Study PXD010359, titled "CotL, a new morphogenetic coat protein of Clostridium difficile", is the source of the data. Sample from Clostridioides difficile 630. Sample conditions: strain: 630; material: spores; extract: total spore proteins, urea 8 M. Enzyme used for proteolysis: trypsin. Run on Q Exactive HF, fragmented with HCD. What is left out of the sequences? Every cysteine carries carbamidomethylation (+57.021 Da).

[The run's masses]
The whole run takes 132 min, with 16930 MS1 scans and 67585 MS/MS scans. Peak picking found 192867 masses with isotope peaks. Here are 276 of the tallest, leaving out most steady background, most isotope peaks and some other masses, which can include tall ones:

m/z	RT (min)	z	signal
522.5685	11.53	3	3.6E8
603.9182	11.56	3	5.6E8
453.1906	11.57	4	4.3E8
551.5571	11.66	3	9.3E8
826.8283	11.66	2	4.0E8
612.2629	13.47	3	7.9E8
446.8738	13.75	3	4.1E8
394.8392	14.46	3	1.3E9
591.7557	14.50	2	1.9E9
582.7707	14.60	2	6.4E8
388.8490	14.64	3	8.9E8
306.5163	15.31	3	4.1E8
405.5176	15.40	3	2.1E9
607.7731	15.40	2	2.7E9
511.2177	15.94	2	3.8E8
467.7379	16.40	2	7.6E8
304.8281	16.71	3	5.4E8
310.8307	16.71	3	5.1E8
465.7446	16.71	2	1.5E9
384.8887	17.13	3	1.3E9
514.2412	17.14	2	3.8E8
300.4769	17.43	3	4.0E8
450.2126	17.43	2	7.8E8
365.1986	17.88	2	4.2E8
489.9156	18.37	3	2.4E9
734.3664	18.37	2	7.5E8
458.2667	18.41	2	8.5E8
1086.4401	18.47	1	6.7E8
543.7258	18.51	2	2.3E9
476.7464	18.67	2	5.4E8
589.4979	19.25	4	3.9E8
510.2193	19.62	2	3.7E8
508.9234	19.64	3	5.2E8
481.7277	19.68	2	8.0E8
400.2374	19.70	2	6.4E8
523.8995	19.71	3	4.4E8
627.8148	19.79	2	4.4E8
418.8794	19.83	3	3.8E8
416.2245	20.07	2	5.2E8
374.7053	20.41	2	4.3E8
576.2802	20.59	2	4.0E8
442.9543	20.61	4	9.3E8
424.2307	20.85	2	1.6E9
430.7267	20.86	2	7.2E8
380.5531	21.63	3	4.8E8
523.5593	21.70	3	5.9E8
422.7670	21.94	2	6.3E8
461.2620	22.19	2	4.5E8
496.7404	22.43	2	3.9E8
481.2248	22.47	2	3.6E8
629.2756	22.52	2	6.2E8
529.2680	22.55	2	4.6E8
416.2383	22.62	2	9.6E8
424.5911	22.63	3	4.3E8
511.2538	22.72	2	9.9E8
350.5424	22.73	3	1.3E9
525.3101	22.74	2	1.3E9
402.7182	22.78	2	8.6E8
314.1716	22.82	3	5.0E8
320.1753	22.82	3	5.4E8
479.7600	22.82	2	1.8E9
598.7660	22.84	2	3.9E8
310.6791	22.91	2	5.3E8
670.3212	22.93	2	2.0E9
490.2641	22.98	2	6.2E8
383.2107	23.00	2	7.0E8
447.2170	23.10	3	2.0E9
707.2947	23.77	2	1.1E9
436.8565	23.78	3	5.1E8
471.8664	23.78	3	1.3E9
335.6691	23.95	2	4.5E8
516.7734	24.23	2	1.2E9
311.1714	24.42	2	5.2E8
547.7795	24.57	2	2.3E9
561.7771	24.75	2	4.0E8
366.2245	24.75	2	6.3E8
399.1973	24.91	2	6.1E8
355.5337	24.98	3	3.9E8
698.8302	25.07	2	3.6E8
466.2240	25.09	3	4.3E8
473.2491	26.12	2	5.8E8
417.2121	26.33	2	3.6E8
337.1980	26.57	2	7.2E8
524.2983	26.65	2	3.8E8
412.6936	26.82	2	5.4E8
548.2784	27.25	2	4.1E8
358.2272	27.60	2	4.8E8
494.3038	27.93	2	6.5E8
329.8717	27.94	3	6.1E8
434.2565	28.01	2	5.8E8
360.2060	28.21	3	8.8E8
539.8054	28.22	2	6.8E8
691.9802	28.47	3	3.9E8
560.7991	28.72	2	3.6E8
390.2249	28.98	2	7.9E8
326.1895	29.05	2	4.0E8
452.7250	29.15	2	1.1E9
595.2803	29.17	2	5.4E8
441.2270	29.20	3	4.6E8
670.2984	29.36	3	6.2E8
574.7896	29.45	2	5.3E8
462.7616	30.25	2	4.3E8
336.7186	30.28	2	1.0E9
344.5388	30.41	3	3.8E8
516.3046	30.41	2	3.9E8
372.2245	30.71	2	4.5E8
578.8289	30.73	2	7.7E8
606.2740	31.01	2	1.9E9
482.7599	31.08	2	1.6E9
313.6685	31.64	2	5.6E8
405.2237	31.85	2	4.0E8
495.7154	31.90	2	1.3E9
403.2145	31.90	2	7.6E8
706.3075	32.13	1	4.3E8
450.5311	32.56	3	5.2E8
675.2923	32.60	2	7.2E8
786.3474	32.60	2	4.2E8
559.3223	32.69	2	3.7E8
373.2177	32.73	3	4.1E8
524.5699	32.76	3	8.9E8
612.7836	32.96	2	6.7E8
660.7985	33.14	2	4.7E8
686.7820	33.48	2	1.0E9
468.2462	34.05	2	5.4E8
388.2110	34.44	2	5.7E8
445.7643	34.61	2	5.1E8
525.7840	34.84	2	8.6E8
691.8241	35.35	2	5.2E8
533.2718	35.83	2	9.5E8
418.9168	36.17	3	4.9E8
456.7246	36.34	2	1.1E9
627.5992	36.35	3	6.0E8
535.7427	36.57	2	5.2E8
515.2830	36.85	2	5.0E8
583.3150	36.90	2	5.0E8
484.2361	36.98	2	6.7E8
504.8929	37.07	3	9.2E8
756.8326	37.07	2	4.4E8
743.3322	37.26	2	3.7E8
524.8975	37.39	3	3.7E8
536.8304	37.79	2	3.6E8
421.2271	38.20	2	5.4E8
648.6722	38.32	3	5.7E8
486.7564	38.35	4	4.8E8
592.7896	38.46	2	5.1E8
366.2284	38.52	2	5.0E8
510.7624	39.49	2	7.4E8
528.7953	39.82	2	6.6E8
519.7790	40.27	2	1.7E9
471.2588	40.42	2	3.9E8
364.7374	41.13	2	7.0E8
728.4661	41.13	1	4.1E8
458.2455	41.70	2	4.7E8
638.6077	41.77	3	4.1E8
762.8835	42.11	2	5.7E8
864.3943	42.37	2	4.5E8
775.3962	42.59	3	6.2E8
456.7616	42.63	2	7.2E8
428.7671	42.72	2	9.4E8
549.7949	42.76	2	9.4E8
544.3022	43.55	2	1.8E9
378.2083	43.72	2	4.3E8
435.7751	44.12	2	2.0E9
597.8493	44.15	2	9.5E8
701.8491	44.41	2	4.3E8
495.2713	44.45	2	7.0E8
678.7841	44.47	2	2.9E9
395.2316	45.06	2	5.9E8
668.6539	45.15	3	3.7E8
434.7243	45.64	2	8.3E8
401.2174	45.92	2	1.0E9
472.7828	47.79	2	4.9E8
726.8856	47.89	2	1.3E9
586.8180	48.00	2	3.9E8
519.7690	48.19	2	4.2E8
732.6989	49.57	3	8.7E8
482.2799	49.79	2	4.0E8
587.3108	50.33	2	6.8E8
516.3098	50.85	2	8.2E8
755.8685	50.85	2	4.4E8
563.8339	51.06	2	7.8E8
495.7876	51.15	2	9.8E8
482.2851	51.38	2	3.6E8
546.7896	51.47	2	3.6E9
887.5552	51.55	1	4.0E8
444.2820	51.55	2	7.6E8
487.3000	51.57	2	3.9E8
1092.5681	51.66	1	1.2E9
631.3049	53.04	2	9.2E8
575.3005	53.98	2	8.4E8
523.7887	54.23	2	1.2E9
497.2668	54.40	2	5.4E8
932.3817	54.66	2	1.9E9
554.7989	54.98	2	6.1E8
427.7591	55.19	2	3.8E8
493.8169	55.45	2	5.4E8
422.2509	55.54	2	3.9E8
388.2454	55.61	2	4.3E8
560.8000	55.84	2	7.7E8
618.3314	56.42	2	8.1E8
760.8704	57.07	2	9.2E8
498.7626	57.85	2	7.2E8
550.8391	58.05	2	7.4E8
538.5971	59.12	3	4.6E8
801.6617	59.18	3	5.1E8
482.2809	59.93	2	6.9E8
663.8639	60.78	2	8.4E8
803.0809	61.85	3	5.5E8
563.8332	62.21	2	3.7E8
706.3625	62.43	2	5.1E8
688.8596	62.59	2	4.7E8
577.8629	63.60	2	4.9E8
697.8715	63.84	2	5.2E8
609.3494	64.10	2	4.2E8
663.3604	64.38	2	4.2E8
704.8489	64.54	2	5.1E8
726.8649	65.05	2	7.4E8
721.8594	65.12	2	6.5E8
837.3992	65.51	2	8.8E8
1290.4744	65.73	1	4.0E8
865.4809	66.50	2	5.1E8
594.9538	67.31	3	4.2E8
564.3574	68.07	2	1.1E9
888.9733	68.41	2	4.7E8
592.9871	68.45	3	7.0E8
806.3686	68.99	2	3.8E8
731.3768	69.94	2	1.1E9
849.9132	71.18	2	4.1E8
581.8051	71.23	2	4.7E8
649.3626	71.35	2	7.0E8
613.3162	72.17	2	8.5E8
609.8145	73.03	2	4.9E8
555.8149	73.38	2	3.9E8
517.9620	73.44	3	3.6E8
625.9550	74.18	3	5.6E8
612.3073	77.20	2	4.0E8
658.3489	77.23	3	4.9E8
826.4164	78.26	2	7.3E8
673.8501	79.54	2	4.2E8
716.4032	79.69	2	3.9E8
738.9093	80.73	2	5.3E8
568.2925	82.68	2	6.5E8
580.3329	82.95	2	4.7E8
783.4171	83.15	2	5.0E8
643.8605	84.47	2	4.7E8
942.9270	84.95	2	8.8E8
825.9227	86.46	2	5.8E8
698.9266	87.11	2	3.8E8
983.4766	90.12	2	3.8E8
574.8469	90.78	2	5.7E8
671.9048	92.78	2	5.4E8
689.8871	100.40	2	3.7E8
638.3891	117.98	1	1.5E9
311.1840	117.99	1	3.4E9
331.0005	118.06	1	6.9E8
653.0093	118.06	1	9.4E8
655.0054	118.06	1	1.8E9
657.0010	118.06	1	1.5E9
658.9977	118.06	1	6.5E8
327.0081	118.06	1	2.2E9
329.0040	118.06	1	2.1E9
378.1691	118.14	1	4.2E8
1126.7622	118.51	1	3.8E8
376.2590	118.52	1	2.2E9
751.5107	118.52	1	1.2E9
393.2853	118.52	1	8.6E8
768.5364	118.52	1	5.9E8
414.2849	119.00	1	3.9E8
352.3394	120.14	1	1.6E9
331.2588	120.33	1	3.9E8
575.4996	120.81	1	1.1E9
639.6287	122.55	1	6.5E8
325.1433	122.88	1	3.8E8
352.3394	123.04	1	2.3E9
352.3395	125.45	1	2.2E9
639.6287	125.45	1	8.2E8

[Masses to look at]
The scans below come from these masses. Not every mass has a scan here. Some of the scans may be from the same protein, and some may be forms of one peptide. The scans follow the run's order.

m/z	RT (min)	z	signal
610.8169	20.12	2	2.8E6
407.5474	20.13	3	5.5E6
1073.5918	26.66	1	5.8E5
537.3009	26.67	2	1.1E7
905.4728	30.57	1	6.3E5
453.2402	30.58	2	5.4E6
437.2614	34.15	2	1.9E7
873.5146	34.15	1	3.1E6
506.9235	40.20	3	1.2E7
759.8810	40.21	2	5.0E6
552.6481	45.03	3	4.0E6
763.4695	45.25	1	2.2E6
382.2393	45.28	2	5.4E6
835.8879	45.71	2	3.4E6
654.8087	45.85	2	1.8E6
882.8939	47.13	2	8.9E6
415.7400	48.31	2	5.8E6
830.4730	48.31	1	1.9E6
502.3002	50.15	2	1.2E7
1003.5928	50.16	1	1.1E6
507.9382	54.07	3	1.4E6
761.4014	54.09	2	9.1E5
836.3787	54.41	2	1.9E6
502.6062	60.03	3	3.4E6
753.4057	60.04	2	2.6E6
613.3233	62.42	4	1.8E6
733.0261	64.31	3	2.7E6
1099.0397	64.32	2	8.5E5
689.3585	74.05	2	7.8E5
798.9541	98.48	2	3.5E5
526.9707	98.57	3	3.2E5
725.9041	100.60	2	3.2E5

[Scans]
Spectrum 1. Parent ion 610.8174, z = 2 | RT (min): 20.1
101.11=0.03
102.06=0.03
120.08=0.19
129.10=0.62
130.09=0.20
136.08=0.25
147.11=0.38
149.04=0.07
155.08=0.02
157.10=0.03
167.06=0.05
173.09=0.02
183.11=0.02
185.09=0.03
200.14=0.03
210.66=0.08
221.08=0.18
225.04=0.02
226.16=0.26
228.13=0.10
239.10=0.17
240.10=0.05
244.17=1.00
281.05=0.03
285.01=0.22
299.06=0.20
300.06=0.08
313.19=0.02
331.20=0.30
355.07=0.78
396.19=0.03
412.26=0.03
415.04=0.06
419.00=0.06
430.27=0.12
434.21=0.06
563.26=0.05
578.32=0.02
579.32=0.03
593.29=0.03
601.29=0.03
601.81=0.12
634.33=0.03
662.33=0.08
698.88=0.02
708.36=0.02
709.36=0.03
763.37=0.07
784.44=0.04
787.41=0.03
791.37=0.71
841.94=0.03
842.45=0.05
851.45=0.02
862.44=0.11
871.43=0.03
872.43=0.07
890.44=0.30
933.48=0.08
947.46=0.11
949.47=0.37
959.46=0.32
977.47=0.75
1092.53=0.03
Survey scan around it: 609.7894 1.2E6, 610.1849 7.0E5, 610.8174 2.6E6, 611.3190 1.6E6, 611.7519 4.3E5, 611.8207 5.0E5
Fragment matches: 244.17 y2+, 977.47 b8+, 791.37 b6+, 129.10 y1-H2O+, 147.11 y1+, 949.47 a8+, 959.46 b8-H2O+, 331.20 y3+, 890.44 b7+, 226.16 y2-H2O+, 136.08 immonium Y, 130.09 y1-NH3+, 430.27 y4+, 601.81 parent-H2O++, 862.44 a7+, 662.33 b5+, 872.43 b7-H2O+, 763.37 a6+, 434.21 b3+, 563.26 b4+, 412.26 y4-H2O+, 185.09 SP internal, 396.19 b6++, 157.10 SP-CO internal, 787.41 y7+, 102.06 immonium E, 101.11 immonium K, 634.33 a5+, 313.19 y3-H2O+
Suggested sequence: YNREVEVSPK
Assignment confidence: confident
Other contenders: n/a
Source protein: Transcriptional regulator, sigma-54-dependent (CD630_04020, Q188I7)

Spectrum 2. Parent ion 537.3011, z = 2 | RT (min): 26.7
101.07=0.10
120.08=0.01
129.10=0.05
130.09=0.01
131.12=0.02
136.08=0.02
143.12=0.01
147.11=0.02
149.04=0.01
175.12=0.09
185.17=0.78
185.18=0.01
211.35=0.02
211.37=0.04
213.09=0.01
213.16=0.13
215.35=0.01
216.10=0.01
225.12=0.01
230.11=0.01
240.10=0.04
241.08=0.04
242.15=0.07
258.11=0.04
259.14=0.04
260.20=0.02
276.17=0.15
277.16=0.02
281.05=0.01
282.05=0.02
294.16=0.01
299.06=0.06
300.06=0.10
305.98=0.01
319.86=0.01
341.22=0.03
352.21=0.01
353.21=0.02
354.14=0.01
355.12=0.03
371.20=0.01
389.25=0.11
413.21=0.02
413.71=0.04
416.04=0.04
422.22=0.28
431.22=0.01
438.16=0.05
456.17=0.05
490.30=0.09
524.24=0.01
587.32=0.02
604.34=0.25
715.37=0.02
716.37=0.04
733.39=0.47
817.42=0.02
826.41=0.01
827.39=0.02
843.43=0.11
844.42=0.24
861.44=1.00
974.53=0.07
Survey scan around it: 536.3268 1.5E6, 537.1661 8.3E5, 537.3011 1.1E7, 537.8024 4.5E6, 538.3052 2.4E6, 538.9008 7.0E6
Fragment matches: 861.44 y7+, 185.17 a2+, 733.39 y6+, 422.22 y7-H2O++, 604.34 y5+, 844.42 y7-NH3+, 276.17 y2+, 213.16 b2+, 843.43 y7-H2O+, 389.25 y3+, 101.07 immonium Q, 175.12 y1+, 490.30 y4+, 974.53 y8+, 242.15 IQ internal, 258.11 QE internal, 240.10 QE-H2O internal, 259.14 y2-NH3+, 341.22 b3+, 587.32 y5-NH3+, 715.37 y6-H2O+, 431.22 y7++, 294.16 y5-NH3++, 371.20 IQE internal, 230.11 QE-CO internal, 216.10 NT internal
Suggested sequence: VIQENTITR
Assignment confidence: confident
Other contenders: n/a
Source protein: Transcriptional regulator, sigma-54-dependent (CD630_04020, Q188I7)

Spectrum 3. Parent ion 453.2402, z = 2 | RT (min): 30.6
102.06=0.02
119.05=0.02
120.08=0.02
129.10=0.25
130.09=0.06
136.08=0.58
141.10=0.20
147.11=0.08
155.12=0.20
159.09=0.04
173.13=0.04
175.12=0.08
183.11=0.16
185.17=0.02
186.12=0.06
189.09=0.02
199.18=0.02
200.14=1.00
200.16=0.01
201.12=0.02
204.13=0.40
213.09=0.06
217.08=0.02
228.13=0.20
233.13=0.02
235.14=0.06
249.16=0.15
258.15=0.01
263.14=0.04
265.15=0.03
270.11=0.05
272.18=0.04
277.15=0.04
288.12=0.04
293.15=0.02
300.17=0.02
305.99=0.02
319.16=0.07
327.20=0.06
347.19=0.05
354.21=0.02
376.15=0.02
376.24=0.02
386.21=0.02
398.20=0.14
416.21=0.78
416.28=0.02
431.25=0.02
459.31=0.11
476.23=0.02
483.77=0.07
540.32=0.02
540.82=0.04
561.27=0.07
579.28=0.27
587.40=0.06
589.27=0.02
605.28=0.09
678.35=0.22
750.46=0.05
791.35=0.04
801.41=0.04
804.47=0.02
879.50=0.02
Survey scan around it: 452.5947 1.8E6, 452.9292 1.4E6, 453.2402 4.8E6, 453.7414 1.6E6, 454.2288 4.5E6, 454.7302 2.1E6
Fragment matches: 200.14 a2+, 416.21 y4+, 136.08 immonium Y, 204.13 y2+, 579.28 y5+, 129.10 y1-H2O+, 678.35 y6+, 228.13 b2+, 398.20 y4-H2O+, 147.11 y1+, 561.27 y5-H2O+, 319.16 y3+, 327.20 b3+, 130.09 y1-NH3+, 235.14 VY-CO internal, 213.09 PD internal, 186.12 y2-H2O+, 270.11 PDG internal, 263.14 VY internal, 376.15 YPD internal
Suggested sequence: NIVYPDGK
Assignment confidence: confident
Other contenders: n/a
Source protein: Transcriptional regulator, sigma-54-dependent (CD630_04020, Q188I7)

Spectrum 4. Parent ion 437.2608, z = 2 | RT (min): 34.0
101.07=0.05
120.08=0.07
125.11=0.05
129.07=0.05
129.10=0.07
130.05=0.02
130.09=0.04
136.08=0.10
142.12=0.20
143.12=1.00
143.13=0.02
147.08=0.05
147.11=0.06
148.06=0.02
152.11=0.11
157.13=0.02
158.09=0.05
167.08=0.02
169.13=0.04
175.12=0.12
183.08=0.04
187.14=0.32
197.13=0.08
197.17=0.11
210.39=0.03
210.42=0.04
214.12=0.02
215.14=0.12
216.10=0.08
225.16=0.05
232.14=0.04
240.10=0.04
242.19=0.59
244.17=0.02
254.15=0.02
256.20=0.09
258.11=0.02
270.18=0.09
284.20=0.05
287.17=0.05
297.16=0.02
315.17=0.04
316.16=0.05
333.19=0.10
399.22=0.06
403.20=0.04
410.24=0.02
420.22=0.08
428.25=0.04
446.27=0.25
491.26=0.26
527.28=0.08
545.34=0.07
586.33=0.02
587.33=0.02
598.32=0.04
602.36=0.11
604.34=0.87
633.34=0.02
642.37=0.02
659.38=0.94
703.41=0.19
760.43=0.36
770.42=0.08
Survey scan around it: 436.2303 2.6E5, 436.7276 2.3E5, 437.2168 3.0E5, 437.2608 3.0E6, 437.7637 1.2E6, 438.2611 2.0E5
Fragment matches: 659.38 y7+, 760.43 y8+, 187.14 a2+, 446.27 y4+, 175.12 y1+, 215.14 b2+, 602.36 y6+, 333.19 y3+, 270.18 GVL internal, 197.13 b2-H2O+, 216.10 TGG internal, 545.34 y5+, 158.09 y1-NH3+, 316.16 y3-NH3+, 428.25 b5+, 232.14 y2+, 315.17 TGGV internal, 244.17 a3+, 410.24 b5-H2O+, 254.15 b3-H2O+, 214.12 GGV internal
Suggested sequence: LTGGVLTGR
Assignment confidence: confident
Other contenders: n/a
Source protein: Transcriptional regulator, sigma-54-dependent (CD630_04020, Q188I7)

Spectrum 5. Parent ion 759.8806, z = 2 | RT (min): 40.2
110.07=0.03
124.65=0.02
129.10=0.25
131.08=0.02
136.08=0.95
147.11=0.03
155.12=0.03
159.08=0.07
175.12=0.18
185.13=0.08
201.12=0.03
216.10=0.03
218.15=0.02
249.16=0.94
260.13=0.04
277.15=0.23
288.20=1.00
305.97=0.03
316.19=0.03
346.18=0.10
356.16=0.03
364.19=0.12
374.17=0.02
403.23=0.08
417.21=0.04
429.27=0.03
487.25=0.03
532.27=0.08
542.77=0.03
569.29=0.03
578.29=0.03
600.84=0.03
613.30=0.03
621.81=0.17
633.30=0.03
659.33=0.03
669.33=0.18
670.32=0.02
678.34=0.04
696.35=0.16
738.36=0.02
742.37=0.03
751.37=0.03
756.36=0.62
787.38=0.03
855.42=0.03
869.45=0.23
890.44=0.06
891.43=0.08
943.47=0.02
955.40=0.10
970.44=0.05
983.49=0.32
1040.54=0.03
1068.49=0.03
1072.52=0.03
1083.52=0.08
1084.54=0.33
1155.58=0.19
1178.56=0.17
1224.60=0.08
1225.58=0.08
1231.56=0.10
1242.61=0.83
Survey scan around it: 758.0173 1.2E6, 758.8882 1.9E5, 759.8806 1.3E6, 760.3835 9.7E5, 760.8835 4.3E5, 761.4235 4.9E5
Fragment matches: 288.20 y2+, 136.08 immonium Y, 249.16 a2+, 1242.61 y11+, 756.36 y6+, 1084.54 y9+, 983.49 y8+, 277.15 b2+, 869.45 y7+, 1155.58 y10+, 175.12 y1+, 669.33 y5+, 621.81 y11++, 364.19 b3+, 346.18 b3-H2O+, 1231.56 b11+, 1225.58 y11-NH3+, 403.23 y3+, 1224.60 y11-H2O+, 532.27 y4+, 159.08 SA internal, 417.21 b4-H2O+, 678.34 y12++, 260.13 SAT internal, 751.37 parent-NH3++, 216.10 TN internal, 613.30 y11-NH3++, 569.29 y10-H2O++, 542.77 y9++, 110.07 immonium H, 578.29 y10++, 633.30 b6-NH3+, 201.12 IS internal, 374.17 SATN internal, 131.08 SA-CO internal, 738.36 y6-H2O+
Suggested sequence: YISATNISHEDLR
Assignment confidence: confident
Other contenders: n/a
Source protein: Transcriptional regulator, sigma-54-dependent (CD630_04020, Q188I7)

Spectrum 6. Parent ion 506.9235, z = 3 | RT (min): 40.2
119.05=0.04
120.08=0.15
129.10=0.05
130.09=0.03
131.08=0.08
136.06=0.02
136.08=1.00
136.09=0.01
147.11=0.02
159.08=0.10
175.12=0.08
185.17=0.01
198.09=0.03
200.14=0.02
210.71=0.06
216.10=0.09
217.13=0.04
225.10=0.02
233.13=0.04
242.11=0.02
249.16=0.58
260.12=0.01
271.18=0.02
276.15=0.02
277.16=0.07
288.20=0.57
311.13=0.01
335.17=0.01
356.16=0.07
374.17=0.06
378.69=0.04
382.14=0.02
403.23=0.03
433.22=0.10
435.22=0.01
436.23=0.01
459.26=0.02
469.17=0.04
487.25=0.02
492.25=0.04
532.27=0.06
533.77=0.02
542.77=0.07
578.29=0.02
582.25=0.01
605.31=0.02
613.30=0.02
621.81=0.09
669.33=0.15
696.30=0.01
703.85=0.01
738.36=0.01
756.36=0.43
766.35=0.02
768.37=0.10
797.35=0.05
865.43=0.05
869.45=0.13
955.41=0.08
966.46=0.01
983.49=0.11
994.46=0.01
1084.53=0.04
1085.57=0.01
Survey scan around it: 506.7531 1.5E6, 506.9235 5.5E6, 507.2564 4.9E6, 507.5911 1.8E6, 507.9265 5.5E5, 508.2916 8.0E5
Same neutral mass as scan 5, at another charge and at about the same time. Recurring here: scan 5's y5+, y6+, y7+, y8+, y9+, y9++, y10++ and y11++.
Fragment matches: 136.08 immonium Y, 249.16 a2+, 288.20 y2+, 756.36 y6+, 669.33 y5+, 869.45 y7+, 983.49 y8+, 159.08 SA internal, 621.81 y11++, 216.10 TN internal, 131.08 SA-CO internal, 175.12 y1+, 277.16 b2+, 542.77 y9++, 532.27 y4+, 374.17 SATN internal, 469.17 SHED internal, 1084.53 y9+, 378.69 y6++, 492.25 y8++, 198.09 TN-H2O internal, 403.23 y3+, 382.14 HED internal, 242.11 SAT-H2O internal, 225.10 SH internal, 613.30 y11-NH3++, 271.18 y2-NH3+, 578.29 y10++, 533.77 y9-H2O++, 260.12 SAT internal, 335.17 y5++, 738.36 y6-H2O+, 435.22 b4+, 966.46 y8-NH3+
Suggested sequence: YISATNISHEDLR
Assignment confidence: confident
Other contenders: n/a
Source protein: Transcriptional regulator, sigma-54-dependent (CD630_04020, Q188I7)

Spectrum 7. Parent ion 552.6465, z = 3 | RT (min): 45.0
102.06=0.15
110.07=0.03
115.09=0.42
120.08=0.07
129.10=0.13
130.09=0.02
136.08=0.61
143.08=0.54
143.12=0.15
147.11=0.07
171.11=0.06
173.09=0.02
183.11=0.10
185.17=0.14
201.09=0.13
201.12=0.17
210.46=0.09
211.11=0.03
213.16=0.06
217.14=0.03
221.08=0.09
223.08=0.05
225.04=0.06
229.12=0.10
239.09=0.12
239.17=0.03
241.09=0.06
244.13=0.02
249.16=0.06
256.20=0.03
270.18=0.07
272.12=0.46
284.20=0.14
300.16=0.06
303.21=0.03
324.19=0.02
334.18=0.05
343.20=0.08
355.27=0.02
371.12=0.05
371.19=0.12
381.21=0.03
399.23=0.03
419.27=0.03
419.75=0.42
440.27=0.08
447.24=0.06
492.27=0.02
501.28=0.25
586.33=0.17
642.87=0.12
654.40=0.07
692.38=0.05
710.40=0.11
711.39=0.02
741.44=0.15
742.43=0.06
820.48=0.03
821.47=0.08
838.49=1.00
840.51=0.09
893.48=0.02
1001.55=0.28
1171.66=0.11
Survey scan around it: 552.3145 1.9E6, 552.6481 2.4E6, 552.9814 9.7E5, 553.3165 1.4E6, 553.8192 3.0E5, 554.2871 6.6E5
Fragment matches: 838.49 y7+, 136.08 immonium Y, 143.08 b2+, 272.12 b3+, 115.09 a2+, 419.75 y7++, 1001.55 y8+, 501.28 y8++, 201.12 EV-CO internal, 586.33 y10++, 102.06 immonium E, 143.12 IG-CO internal, 741.44 y6+, 284.20 IGI internal, 185.17 VI-CO internal, 129.10 y1-H2O+, 201.09 AE internal, 642.87 y11++, 371.19 b4+, 1171.66 y10+, 229.12 EV internal, 440.27 y3+, 821.47 y7-NH3+, 343.20 a4+, 654.40 y5+, 147.11 y1+, 270.18 VIG internal, 213.16 VI internal, 300.16 AEV internal, 171.11 IG internal, 692.38 PSTIHR internal, 334.18 GIY internal, 110.07 immonium H, 303.21 y2+, 399.23 EVIG internal, 211.11 EV-H2O internal, 820.48 y7-H2O+, 492.27 y8-H2O++, 173.09 AE-CO internal, 130.09 y1-NH3+, 244.13 a3+
Suggested sequence: AAEVIGIYPSTIHRK at M+1
Assignment confidence: confident
Other contenders: n/a
Source protein: Transcriptional regulator, sigma-54-dependent (CD630_04020, Q188I7)

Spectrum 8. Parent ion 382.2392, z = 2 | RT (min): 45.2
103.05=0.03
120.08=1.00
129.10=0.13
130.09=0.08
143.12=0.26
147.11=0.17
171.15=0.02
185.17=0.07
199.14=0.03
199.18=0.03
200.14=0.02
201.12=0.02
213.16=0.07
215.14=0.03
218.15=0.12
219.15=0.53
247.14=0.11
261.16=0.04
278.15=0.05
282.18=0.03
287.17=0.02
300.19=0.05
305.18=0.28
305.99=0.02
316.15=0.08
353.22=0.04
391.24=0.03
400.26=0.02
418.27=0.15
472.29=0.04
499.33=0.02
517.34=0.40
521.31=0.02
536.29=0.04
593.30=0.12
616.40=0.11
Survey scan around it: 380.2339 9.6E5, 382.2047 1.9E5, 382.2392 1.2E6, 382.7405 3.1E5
Fragment matches: 120.08 immonium F, 219.15 a2+, 517.34 y5+, 305.18 y3+, 147.11 y1+, 418.27 y4+, 129.10 y1-H2O+, 218.15 y2+, 247.14 b2+, 616.40 y6+, 130.09 y1-NH3+, 213.16 VL internal, 185.17 VL-CO internal, 300.19 y6-NH3++, 199.14 VV internal, 171.15 VV-CO internal, 499.33 y5-H2O+, 400.26 y4-H2O+, 200.14 y2-H2O+, 201.12 y2-NH3+, 287.17 y3-H2O+
Suggested sequence: FVVLSAK
Assignment confidence: confident
Other contenders: n/a
Source protein: Transcriptional regulator, sigma-54-dependent (CD630_04020, Q188I7)

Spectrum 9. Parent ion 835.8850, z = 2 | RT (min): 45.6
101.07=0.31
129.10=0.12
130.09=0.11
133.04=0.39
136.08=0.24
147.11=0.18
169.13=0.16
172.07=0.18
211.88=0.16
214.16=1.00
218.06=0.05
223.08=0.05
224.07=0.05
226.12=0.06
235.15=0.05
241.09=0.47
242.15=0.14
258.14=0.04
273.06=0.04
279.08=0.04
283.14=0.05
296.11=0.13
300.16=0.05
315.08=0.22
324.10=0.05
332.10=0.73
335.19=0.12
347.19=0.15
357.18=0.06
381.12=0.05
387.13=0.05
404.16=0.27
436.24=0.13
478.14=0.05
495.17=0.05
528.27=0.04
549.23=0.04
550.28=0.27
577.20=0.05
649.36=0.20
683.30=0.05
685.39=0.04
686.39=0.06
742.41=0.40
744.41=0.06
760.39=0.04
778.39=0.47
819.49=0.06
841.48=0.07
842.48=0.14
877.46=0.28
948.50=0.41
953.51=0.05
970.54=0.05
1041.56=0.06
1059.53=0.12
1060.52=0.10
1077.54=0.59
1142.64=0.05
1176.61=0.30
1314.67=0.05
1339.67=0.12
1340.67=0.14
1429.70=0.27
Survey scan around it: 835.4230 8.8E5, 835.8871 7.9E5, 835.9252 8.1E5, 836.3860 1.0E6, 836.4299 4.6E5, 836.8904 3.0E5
Fragment matches: 332.10 b3+, 1077.54 y10+, 778.39 y7+, 948.50 y9+, 133.04 immonium C(cam), 1176.61 y11+, 877.46 y8+, 550.28 y5+, 136.08 immonium Y, 315.08 b3-NH3+, 649.36 y6+, 147.11 y1+, 172.07 b2+, 1340.67 y12+ isotope, 436.24 y4+, 296.11 CY-CO internal, 1059.53 y10-H2O+, 1339.67 y12+, 129.10 y1-H2O+, 335.19 y3+, 130.09 y1-NH3+, 1060.52 y10-NH3+, 324.10 CY internal, 381.12 GCY internal, 495.17 b4+, 218.06 GC internal, 300.16 VEA internal, 478.14 b4-NH3+, 760.39 y7-H2O+
Suggested sequence: NGCYVEAVEVNTSTK
Assignment confidence: confident
Other contenders: n/a
Source protein: Cell surface protein cwp66 (cwp66, Q183M7)

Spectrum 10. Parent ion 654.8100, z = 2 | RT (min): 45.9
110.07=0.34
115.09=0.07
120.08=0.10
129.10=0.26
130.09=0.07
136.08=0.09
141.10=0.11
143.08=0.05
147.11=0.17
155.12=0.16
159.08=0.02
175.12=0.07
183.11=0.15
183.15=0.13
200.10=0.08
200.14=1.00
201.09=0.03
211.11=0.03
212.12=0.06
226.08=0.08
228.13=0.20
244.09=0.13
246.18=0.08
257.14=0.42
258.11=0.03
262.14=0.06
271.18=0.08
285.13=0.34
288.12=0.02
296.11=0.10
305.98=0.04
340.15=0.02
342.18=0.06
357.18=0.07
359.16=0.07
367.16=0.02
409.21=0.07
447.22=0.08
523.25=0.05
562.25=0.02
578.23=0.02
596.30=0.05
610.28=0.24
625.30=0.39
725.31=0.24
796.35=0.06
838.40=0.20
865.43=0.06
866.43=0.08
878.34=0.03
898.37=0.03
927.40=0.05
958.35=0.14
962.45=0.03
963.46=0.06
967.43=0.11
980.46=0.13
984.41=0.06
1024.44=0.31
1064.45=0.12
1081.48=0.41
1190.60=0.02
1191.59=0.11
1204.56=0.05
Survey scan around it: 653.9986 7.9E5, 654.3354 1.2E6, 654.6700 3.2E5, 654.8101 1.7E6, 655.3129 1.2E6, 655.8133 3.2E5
Fragment matches: 200.14 a2+, 1081.48 y9+, 129.10 y1-H2O+, 725.31 y6+, 610.28 y5+, 838.40 y7+, 228.13 b2+, 147.11 y1+, 1064.45 y9-NH3+, 967.43 y8+, 120.08 immonium F, 409.21 y3+, 357.18 INE internal, 130.09 y1-NH3+, 262.14 y2+, 342.18 b3+, 523.25 y4+, 211.11 b2-NH3+
Suggested sequence: NINELDSNFDK
Assignment confidence: confident
Other contenders: n/a
Source protein: Transcriptional regulator, sigma-54-dependent (CD630_04020, Q188I7)

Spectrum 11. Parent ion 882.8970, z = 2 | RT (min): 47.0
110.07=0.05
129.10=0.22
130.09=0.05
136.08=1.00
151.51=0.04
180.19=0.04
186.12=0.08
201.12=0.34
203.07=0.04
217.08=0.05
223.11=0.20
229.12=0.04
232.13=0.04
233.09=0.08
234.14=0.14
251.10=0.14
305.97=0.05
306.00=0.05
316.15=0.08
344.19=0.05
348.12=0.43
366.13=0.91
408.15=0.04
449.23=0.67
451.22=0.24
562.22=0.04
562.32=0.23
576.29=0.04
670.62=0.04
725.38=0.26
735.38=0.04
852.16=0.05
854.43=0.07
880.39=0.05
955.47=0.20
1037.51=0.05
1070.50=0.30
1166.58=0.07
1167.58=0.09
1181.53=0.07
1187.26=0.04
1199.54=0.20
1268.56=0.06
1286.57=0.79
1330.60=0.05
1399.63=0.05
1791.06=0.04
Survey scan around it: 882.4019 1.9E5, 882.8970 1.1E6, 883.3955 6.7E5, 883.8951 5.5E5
Fragment matches: 136.08 immonium Y, 366.13 b3+, 1286.57 y11+, 449.23 y4+, 348.12 b3-H2O+, 201.12 IS internal, 1070.50 y9+, 725.38 y6+, 562.32 y5+, 129.10 y1-H2O+, 955.47 y8+, 223.11 a2+, 1199.54 y10+, 234.14 y2+, 251.10 b2+, 316.15 SDI internal, 233.09 b2-H2O+, 854.43 y7+, 1181.53 y10-H2O+, 1268.56 y11-H2O+, 344.19 y3-H2O+, 217.08 SE internal, 130.09 y1-NH3+, 229.12 DI internal, 203.07 SD internal
Suggested sequence: YSDISEDTEYISQSK
Assignment confidence: confident
Other contenders: n/a
Source protein: Transcriptional regulator, sigma-54-dependent (CD630_04020, Q188I7)

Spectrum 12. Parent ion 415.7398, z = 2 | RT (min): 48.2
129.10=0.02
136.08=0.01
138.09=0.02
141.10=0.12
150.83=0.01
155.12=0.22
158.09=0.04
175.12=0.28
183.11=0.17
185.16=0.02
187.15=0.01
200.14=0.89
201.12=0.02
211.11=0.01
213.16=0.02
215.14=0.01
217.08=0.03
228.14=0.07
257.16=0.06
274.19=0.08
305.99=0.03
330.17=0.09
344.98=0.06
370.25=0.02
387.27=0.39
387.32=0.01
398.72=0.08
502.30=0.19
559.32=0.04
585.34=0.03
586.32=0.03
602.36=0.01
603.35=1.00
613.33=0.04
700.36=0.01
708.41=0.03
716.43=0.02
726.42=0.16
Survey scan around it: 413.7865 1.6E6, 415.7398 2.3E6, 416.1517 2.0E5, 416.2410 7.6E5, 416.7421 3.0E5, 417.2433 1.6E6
Fragment matches: 603.35 y5+, 200.14 a2+, 387.27 y3+, 175.12 y1+, 502.30 y4+, 330.17 ITD internal, 274.19 y2+, 228.14 b2+, 257.16 y2-NH3+, 158.09 y1-NH3+, 217.08 TD internal, 585.34 y5-H2O+, 586.32 y5-NH3+, 716.43 y6+, 213.16 LV internal, 185.16 LV-CO internal, 370.25 y3-NH3+, 215.14 IT internal, 187.15 IT-CO internal, 211.11 b2-NH3+
Suggested sequence: NITDLVR
Assignment confidence: confident
Other contenders: n/a
Source protein: Transcriptional regulator, sigma-54-dependent (CD630_04020, Q188I7)

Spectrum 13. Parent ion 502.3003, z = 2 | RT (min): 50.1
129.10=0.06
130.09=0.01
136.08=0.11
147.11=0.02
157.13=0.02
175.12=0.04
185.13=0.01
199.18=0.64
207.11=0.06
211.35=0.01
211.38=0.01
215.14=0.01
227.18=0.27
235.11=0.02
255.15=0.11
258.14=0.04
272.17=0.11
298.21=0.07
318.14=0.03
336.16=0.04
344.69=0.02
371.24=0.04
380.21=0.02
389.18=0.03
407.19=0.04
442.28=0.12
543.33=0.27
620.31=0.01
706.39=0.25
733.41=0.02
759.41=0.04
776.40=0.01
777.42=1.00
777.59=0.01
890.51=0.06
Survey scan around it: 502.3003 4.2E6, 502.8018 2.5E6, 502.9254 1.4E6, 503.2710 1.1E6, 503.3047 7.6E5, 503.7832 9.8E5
Fragment matches: 777.42 y7+, 199.18 a2+, 227.18 b2+, 543.33 y5+, 706.39 y6+, 442.28 y4+, 255.15 y2-NH3+, 136.08 immonium Y, 272.17 y2+, 298.21 b3+, 890.51 y8+, 207.11 AY-CO internal, 336.16 AYT internal, 371.24 y3+, 175.12 y1+, 759.41 y7-H2O+, 318.14 AYT-H2O internal, 235.11 AY internal, 157.13 IA-CO internal, 380.21 y7-H2O++, 344.69 y6-H2O++, 185.13 IA internal
Suggested sequence: LIAYTAVPR
Assignment confidence: confident
Other contenders: n/a
Source protein: Transcriptional regulator, sigma-54-dependent (CD630_04020, Q188I7)

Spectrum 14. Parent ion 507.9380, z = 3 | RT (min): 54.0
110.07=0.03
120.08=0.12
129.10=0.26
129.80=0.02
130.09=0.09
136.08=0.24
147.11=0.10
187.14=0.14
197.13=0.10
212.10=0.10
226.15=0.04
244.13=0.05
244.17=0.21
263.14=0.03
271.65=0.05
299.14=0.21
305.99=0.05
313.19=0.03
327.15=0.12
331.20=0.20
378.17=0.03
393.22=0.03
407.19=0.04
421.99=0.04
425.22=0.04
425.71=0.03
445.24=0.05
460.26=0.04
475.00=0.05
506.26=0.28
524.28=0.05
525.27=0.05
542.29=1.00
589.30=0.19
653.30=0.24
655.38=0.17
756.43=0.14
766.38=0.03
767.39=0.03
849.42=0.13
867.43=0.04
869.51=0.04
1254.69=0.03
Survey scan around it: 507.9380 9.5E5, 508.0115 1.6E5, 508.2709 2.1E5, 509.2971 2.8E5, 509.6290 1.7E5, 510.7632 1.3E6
Fragment matches: 542.29 y5+, 506.26 b4+, 129.10 y1-H2O+, 653.30 b5+, 136.08 immonium Y, 244.17 y2+, 299.14 PNS internal, 331.20 y3+, 589.30 b5-CH4SO+, 655.38 y6+, 756.43 y7+, 849.42 b7-H2O+, 327.15 b5++, 147.11 y1+, 212.10 PN internal, 130.09 y1-NH3+, 271.65 y5++, 244.13 b2+, 525.27 y5-NH3+, 445.24 y4+, 524.28 y5-H2O+, 407.19 b3+, 867.43 b7+, 869.51 y8+, 425.22 b7-H2O++, 226.15 y2-H2O+, 313.19 y3-H2O+, 766.38 b6+, 263.14 y5-NH3++
Suggested sequence: KDYVM[Oxidation]ITIPNSPK
Assignment confidence: confident
Other contenders: n/a
Source protein: Cell surface protein cwp66 (cwp66, Q183M7)

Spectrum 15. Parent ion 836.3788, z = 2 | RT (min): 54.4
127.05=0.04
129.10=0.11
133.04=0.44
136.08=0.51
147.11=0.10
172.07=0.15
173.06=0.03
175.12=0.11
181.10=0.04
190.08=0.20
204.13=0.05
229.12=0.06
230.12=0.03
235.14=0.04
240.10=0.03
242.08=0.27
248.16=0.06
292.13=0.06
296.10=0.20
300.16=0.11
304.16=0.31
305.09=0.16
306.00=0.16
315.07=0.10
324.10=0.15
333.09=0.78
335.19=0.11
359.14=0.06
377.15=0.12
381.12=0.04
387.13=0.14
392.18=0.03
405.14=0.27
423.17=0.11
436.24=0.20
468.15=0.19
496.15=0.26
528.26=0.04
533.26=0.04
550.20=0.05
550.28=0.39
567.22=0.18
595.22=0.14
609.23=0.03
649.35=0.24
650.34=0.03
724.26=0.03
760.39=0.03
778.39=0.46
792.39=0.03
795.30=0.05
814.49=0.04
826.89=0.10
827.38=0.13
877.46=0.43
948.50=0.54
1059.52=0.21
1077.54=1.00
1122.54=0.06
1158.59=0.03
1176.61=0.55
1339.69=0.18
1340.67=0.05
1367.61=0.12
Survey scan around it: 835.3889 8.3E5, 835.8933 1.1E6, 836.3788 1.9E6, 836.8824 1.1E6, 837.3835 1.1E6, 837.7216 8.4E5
Relative to scan 9, this peptide measures about 0.99 Da heavier. Recurring here: that scan's y4+, y5+, y6+, y7+, y8+, y9+, y10+ and y11+. Shifted by that mass: that scan's b2+ to 173.06, b3+ to 333.09, b4+ to 496.15.
Fragment matches: 1077.54 y10+, 333.09 b3+, 1176.61 y11+, 948.50 y9+, 136.08 immonium Y, 778.39 y7+, 133.04 immonium C(cam), 877.46 y8+, 550.28 y5+, 496.15 b4+, 649.35 y6+, 296.10 CY-CO internal, 436.24 y4+, 468.15 a4+, 567.22 a5+, 305.09 a3+, 324.10 CY internal, 595.22 b5+, 827.38 parent-H2O++, 129.10 y1-H2O+, 300.16 VEA internal, 335.19 y3+, 423.17 CYV internal, 147.11 y1+, 315.07 b3-H2O+, 229.12 VE internal, 248.16 y2+, 795.30 b7+, 381.12 GCY internal, 533.26 y5-NH3+, 173.06 b2+, 724.26 b6+
Suggested sequence: N[Deamidated]GCYVEAVEVNTSTK
Assignment confidence: confident
Other contenders: n/a
Source protein: Cell surface protein cwp66 (cwp66, Q183M7)

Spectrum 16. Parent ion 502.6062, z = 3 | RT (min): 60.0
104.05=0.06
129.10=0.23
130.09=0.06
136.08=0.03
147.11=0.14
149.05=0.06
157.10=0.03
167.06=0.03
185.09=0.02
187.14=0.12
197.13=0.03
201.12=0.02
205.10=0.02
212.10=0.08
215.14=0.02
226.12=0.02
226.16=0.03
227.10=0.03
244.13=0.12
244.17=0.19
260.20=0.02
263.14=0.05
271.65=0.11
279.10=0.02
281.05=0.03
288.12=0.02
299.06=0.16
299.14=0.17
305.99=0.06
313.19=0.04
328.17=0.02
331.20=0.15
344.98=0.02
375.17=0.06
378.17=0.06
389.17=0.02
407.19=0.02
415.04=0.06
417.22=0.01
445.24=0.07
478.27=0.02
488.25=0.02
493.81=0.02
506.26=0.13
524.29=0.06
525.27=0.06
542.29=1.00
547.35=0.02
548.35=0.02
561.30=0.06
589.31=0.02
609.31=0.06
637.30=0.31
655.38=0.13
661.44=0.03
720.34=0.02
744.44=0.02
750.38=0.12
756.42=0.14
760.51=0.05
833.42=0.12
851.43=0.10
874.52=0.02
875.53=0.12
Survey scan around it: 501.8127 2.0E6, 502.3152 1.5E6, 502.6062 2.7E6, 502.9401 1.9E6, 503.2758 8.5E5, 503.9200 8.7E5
Compared with scan 14, this peptide measures about 16.00 Da lighter. Shared peaks include scan 14's y1+, y2+, y3+, y4+, y5+, y5++, y6+ and y7+. Moved by the same mass: scan 14's b5+ to 637.30, b6+ to 750.38, b7+ to 851.43.
Fragment matches: 542.29 y5+, 637.30 b5+, 129.10 y1-H2O+, 244.17 y2+, 299.14 PNS internal, 331.20 y3+, 756.42 y7+, 147.11 y1+, 506.26 b4+, 655.38 y6+, 187.14 IT-CO internal, 833.42 b7-H2O+, 244.13 b2+, 750.38 b6+, 271.65 y5++, 851.43 b7+, 212.10 PN internal, 445.24 y4+, 525.27 y5-NH3+, 130.09 y1-NH3+, 524.29 y5-H2O+, 378.17 DYV internal, 104.05 immonium M, 609.31 a5+, 263.14 y5-NH3++, 313.19 y3-H2O+, 136.08 immonium Y, 197.13 IT-H2O internal, 227.10 b2-NH3+, 226.16 y2-H2O+, 157.10 y3-H2O++, 226.12 b2-H2O+, 215.14 IT internal, 185.09 SP internal, 478.27 a4+, 407.19 b3+, 488.25 b4-H2O+, 279.10 DY internal, 417.22 b7-H2O++
Suggested sequence: KDYVMITIPNSPK
Assignment confidence: confident
Other contenders: n/a
Source protein: Cell surface protein cwp66 (cwp66, Q183M7)

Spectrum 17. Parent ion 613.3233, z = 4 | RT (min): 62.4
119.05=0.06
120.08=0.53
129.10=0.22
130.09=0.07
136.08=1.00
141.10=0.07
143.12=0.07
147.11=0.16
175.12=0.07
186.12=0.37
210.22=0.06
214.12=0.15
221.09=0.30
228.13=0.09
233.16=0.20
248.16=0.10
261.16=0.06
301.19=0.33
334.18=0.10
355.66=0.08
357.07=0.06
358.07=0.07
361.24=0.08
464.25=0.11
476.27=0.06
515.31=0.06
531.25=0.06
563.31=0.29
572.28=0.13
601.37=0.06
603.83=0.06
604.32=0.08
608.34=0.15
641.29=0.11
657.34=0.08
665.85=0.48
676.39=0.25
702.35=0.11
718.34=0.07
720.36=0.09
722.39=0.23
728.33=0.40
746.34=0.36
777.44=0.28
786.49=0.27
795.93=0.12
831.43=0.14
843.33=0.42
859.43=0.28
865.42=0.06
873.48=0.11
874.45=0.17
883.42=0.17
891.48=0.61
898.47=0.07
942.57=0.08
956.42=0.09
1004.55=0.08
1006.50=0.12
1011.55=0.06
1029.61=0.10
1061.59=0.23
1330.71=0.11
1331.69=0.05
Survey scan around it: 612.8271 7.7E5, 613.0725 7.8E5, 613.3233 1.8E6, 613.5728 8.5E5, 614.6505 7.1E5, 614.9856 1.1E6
Fragment matches: 120.08 immonium F, 665.85 y13++, 728.33 b8-H2O+, 746.34 b8+, 301.19 y5++, 859.43 b9+, 786.49 y7+, 722.39 y14++, 214.12 AAA internal, 608.34 y12++, 831.43 a9+, 572.28 b6+, 1006.50 b10+, 795.93 y15++, 1330.71 y13+, 1029.61 y10+, 657.34 y13-NH3++, 942.57 y9+, 175.12 y1+, 601.37 y5+, 515.31 y10++
Suggested sequence: RAAASDSSIFIN[Deamidated]GESGVGKEIIAR at M+1
Assignment confidence: fairly confident
Other contenders: n/a
Source protein: Transcriptional regulator, sigma-54-dependent (CD630_04020, Q188I7)

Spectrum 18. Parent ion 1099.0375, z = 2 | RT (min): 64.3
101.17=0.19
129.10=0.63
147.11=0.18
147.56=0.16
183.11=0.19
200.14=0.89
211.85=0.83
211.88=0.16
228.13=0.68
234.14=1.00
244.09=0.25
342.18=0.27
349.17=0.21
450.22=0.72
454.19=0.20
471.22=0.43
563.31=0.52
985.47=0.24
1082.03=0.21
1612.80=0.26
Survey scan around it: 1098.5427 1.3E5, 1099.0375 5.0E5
Fragment matches: 234.14 y2+, 200.14 a2+, 450.22 y4+, 228.13 b2+, 129.10 y1-H2O+, 563.31 y5+, 471.22 b4+, 342.18 b3+, 244.09 NE internal, 349.17 y3+, 454.19 b4-NH3+, 147.11 y1+
Suggested sequence: NINELDSNFDKTEILTDSK at M+1
Assignment confidence: fairly confident
Other contenders: n/a
Source protein: Transcriptional regulator, sigma-54-dependent (CD630_04020, Q188I7)

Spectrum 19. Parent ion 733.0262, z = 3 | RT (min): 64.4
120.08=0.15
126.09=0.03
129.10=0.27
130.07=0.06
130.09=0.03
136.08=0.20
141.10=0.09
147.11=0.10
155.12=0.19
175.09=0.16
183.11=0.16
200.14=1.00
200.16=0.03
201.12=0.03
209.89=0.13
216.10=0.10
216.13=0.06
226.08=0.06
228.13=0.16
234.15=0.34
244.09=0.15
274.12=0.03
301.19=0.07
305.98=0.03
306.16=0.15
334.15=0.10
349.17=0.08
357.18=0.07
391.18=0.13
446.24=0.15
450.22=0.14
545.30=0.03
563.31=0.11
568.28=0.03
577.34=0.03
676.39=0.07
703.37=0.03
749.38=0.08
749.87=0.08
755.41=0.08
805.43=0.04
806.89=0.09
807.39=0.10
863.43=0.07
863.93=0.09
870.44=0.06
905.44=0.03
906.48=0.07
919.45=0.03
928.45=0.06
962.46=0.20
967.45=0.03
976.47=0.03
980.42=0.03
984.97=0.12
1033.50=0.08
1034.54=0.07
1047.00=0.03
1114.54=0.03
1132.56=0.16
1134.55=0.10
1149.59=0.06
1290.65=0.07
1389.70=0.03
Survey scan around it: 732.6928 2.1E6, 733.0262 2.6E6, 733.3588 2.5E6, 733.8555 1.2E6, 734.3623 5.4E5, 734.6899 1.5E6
Fragment matches: 200.14 a2+, 234.15 y2+, 129.10 y1-H2O+, 175.09 y3++, 1132.56 y10-NH3+, 228.13 b2+, 120.08 immonium F, 244.09 NE internal, 450.22 y4+, 984.97 y17++, 563.31 y5+, 147.11 y1+, 807.39 y14++ isotope, 216.10 NE-CO internal, 806.89 y14++, 863.93 y15++ isotope, 349.17 y3+, 749.38 y13++, 357.18 INE internal, 906.48 y8+, 676.39 y6+, 863.43 y15++, 216.13 y2-H2O+, 226.08 NE-H2O internal, 1149.59 y10+, 805.43 y7+, 130.09 y1-NH3+, 976.47 y17-NH3++, 545.30 y5-H2O+, 919.45 y16-NH3++
Suggested sequence: NINELDSNFDKTEILTDSK at M+1
Assignment confidence: confident
Other contenders: n/a
Source protein: Transcriptional regulator, sigma-54-dependent (CD630_04020, Q188I7)

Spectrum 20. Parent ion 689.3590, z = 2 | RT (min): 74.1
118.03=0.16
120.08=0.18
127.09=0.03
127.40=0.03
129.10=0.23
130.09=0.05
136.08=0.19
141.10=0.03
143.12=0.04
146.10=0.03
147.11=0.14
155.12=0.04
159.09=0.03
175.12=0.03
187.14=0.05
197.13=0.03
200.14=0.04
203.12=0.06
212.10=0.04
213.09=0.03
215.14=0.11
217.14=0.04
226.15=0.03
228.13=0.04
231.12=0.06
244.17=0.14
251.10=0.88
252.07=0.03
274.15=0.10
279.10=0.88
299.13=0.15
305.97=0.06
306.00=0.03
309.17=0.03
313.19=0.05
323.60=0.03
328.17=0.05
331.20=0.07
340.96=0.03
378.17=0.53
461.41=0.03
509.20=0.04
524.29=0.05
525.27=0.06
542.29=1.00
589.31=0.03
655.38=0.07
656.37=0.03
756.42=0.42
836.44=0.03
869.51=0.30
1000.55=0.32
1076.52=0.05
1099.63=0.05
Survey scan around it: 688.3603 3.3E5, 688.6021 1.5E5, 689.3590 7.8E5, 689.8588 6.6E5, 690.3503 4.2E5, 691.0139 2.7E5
Relative to scan 16, this peptide measures about 128.09 Da lighter. The peaks in common include scan 16's y1+, y2+, y3+, y5+, y6+ and y7+. Shifted by that mass: that scan's b3+ to 279.10 (b2+ here), b4+ to 378.17 (b3+ here), b5+ to 509.20 (b4+ here).
Fragment matches: 542.29 y5+, 279.10 b2+, 251.10 a2+, 378.17 b3+, 756.42 y7+, 1000.55 y9+, 869.51 y8+, 129.10 y1-H2O+, 136.08 immonium Y, 299.13 PNS internal, 147.11 y1+, 244.17 y2+, 215.14 IT internal, 331.20 y3+, 655.38 y6+, 231.12 VM internal, 525.27 y5-NH3+, 203.12 VM-CO internal, 524.29 y5-H2O+, 130.09 y1-NH3+, 187.14 IT-CO internal, 313.19 y3-H2O+, 1099.63 y10+, 212.10 PN internal, 509.20 b4+, 226.15 y2-H2O+, 197.13 IT-H2O internal
Suggested sequence: DYVMITIPNSPK
Assignment confidence: confident
Other contenders: n/a
Source protein: Cell surface protein cwp66 (cwp66, Q183M7)

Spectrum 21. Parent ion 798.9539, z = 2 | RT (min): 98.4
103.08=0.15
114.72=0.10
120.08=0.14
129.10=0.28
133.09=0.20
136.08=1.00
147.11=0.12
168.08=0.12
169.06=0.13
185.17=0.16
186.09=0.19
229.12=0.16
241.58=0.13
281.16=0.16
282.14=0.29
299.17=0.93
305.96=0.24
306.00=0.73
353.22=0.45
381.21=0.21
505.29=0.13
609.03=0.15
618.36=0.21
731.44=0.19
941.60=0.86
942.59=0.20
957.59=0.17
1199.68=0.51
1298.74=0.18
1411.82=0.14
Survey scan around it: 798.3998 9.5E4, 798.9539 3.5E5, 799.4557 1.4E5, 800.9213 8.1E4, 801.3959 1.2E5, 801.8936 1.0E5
Fragment matches: 299.17 b3+, 941.60 y8+, 1199.68 y10+, 282.14 b3-NH3+, 129.10 y1-H2O+, 381.21 b4-NH3+, 618.36 y5+, 186.09 b2+, 731.44 y6+, 1298.74 y11+, 229.12 VE internal, 281.16 b3-H2O+, 1411.82 y12+, 169.06 b2-NH3+, 505.29 y4+, 168.08 b2-H2O+, 147.11 y1+
Suggested sequence: QGLVEEPIILNMLK
Assignment confidence: confident
Other contenders: n/a
Source protein: Transcriptional regulator, sigma-54-dependent (CD630_04020, Q188I7)

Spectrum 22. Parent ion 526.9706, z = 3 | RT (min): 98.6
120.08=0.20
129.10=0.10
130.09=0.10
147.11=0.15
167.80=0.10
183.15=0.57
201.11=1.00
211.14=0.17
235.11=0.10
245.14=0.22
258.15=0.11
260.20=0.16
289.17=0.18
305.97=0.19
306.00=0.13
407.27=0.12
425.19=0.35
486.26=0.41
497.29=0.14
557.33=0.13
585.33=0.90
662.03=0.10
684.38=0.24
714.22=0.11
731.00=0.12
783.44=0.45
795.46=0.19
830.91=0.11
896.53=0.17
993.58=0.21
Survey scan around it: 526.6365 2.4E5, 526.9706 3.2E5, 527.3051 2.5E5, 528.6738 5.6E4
Fragment matches: 585.33 b5+, 183.15 PL-CO internal, 783.44 y6+, 486.26 b4+, 425.19 NYF internal, 684.38 y5+, 993.58 y8+, 120.08 immonium F, 795.46 b7+, 896.53 y7+, 211.14 PL internal, 260.20 y2+, 147.11 y1+, 497.29 y8++, 557.33 a5+, 407.27 y3+, 258.15 b2+, 129.10 y1-H2O+, 130.09 y1-NH3+
Suggested sequence: KEDIVPLVNYFLK at M+1
Assignment confidence: confident
Other contenders: n/a
Source protein: Transcriptional regulator, sigma-54-dependent (CD630_04020, Q188I7)

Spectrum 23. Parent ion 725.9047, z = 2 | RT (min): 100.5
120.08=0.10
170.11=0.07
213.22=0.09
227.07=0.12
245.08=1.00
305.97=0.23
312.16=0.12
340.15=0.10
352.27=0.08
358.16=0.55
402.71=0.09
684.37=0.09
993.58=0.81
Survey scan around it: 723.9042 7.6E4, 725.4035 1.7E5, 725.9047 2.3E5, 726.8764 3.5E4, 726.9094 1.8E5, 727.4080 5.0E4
Fragment matches: 245.08 b2+, 993.58 y8+, 358.16 b3+, 227.07 b2-H2O+, 340.15 b3-H2O+, 120.08 immonium F, 684.37 y5+
Suggested sequence: EDIVPLVNYFLK at M+1
Assignment confidence: fairly confident
Other contenders: n/a
Source protein: Transcriptional regulator, sigma-54-dependent (CD630_04020, Q188I7)

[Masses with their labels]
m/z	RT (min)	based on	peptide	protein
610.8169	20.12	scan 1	YNREVEVSPK	Transcriptional regulator, sigma-54-dependent (Q188I7)
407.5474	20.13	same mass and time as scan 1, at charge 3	YNREVEVSPK	Transcriptional regulator, sigma-54-dependent (Q188I7)
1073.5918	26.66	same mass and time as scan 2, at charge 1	VIQENTITR	Transcriptional regulator, sigma-54-dependent (Q188I7)
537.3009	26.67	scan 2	VIQENTITR	Transcriptional regulator, sigma-54-dependent (Q188I7)
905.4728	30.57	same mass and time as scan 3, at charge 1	NIVYPDGK	Transcriptional regulator, sigma-54-dependent (Q188I7)
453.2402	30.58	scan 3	NIVYPDGK	Transcriptional regulator, sigma-54-dependent (Q188I7)
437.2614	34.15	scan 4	LTGGVLTGR	Transcriptional regulator, sigma-54-dependent (Q188I7)
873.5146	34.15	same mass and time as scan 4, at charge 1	LTGGVLTGR	Transcriptional regulator, sigma-54-dependent (Q188I7)
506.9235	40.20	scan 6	YISATNISHEDLR	Transcriptional regulator, sigma-54-dependent (Q188I7)
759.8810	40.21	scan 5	YISATNISHEDLR	Transcriptional regulator, sigma-54-dependent (Q188I7)
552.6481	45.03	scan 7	AAEVIGIYPSTIHRK at M+1	Transcriptional regulator, sigma-54-dependent (Q188I7)
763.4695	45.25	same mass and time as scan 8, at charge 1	FVVLSAK	Transcriptional regulator, sigma-54-dependent (Q188I7)
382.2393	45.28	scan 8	FVVLSAK	Transcriptional regulator, sigma-54-dependent (Q188I7)
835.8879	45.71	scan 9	NGCYVEAVEVNTSTK	cwp66
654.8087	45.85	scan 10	NINELDSNFDK	Transcriptional regulator, sigma-54-dependent (Q188I7)
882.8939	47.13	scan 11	YSDISEDTEYISQSK	Transcriptional regulator, sigma-54-dependent (Q188I7)
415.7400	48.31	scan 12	NITDLVR	Transcriptional regulator, sigma-54-dependent (Q188I7)
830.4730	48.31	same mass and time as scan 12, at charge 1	NITDLVR	Transcriptional regulator, sigma-54-dependent (Q188I7)
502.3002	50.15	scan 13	LIAYTAVPR	Transcriptional regulator, sigma-54-dependent (Q188I7)
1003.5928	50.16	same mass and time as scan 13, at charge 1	LIAYTAVPR	Transcriptional regulator, sigma-54-dependent (Q188I7)
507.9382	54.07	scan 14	KDYVM[Oxidation]ITIPNSPK	cwp66
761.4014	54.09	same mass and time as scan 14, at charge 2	KDYVM[Oxidation]ITIPNSPK	cwp66
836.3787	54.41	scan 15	N[Deamidated]GCYVEAVEVNTSTK	cwp66
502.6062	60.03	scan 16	KDYVMITIPNSPK	cwp66
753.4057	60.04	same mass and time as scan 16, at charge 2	KDYVMITIPNSPK	cwp66
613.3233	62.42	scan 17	RAAASDSSIFIN[Deamidated]GESGVGKEIIAR at M+1	Transcriptional regulator, sigma-54-dependent (Q188I7)
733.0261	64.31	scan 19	NINELDSNFDKTEILTDSK at M+1	Transcriptional regulator, sigma-54-dependent (Q188I7)
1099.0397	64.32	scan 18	NINELDSNFDKTEILTDSK at M+1	Transcriptional regulator, sigma-54-dependent (Q188I7)
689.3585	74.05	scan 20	DYVMITIPNSPK	cwp66
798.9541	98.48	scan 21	QGLVEEPIILNMLK	Transcriptional regulator, sigma-54-dependent (Q188I7)
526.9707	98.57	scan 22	KEDIVPLVNYFLK at M+1	Transcriptional regulator, sigma-54-dependent (Q188I7)
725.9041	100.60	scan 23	EDIVPLVNYFLK at M+1	Transcriptional regulator, sigma-54-dependent (Q188I7)

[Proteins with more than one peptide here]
- Scans 1, 2, 3, 4, 5, 6, 7, 8, 10, 11, 12, 13, 17, 18, 19, 21, 22 and 23: 16 peptides of Transcriptional regulator, sigma-54-dependent (CD630_04020, Q188I7). These scans cover residues 46-64, 146-166, 174-190, 197-205, 219-233, 244-267, 344-352, 365-377, 404-416, 422-431, 455-461 and 521-535 of its 543 residues.
- Scans 9, 14, 15, 16 and 20: 3 peptides of Cell surface protein cwp66 (cwp66, Q183M7). These scans cover residues 524-536 and 581-595 of its 610 residues.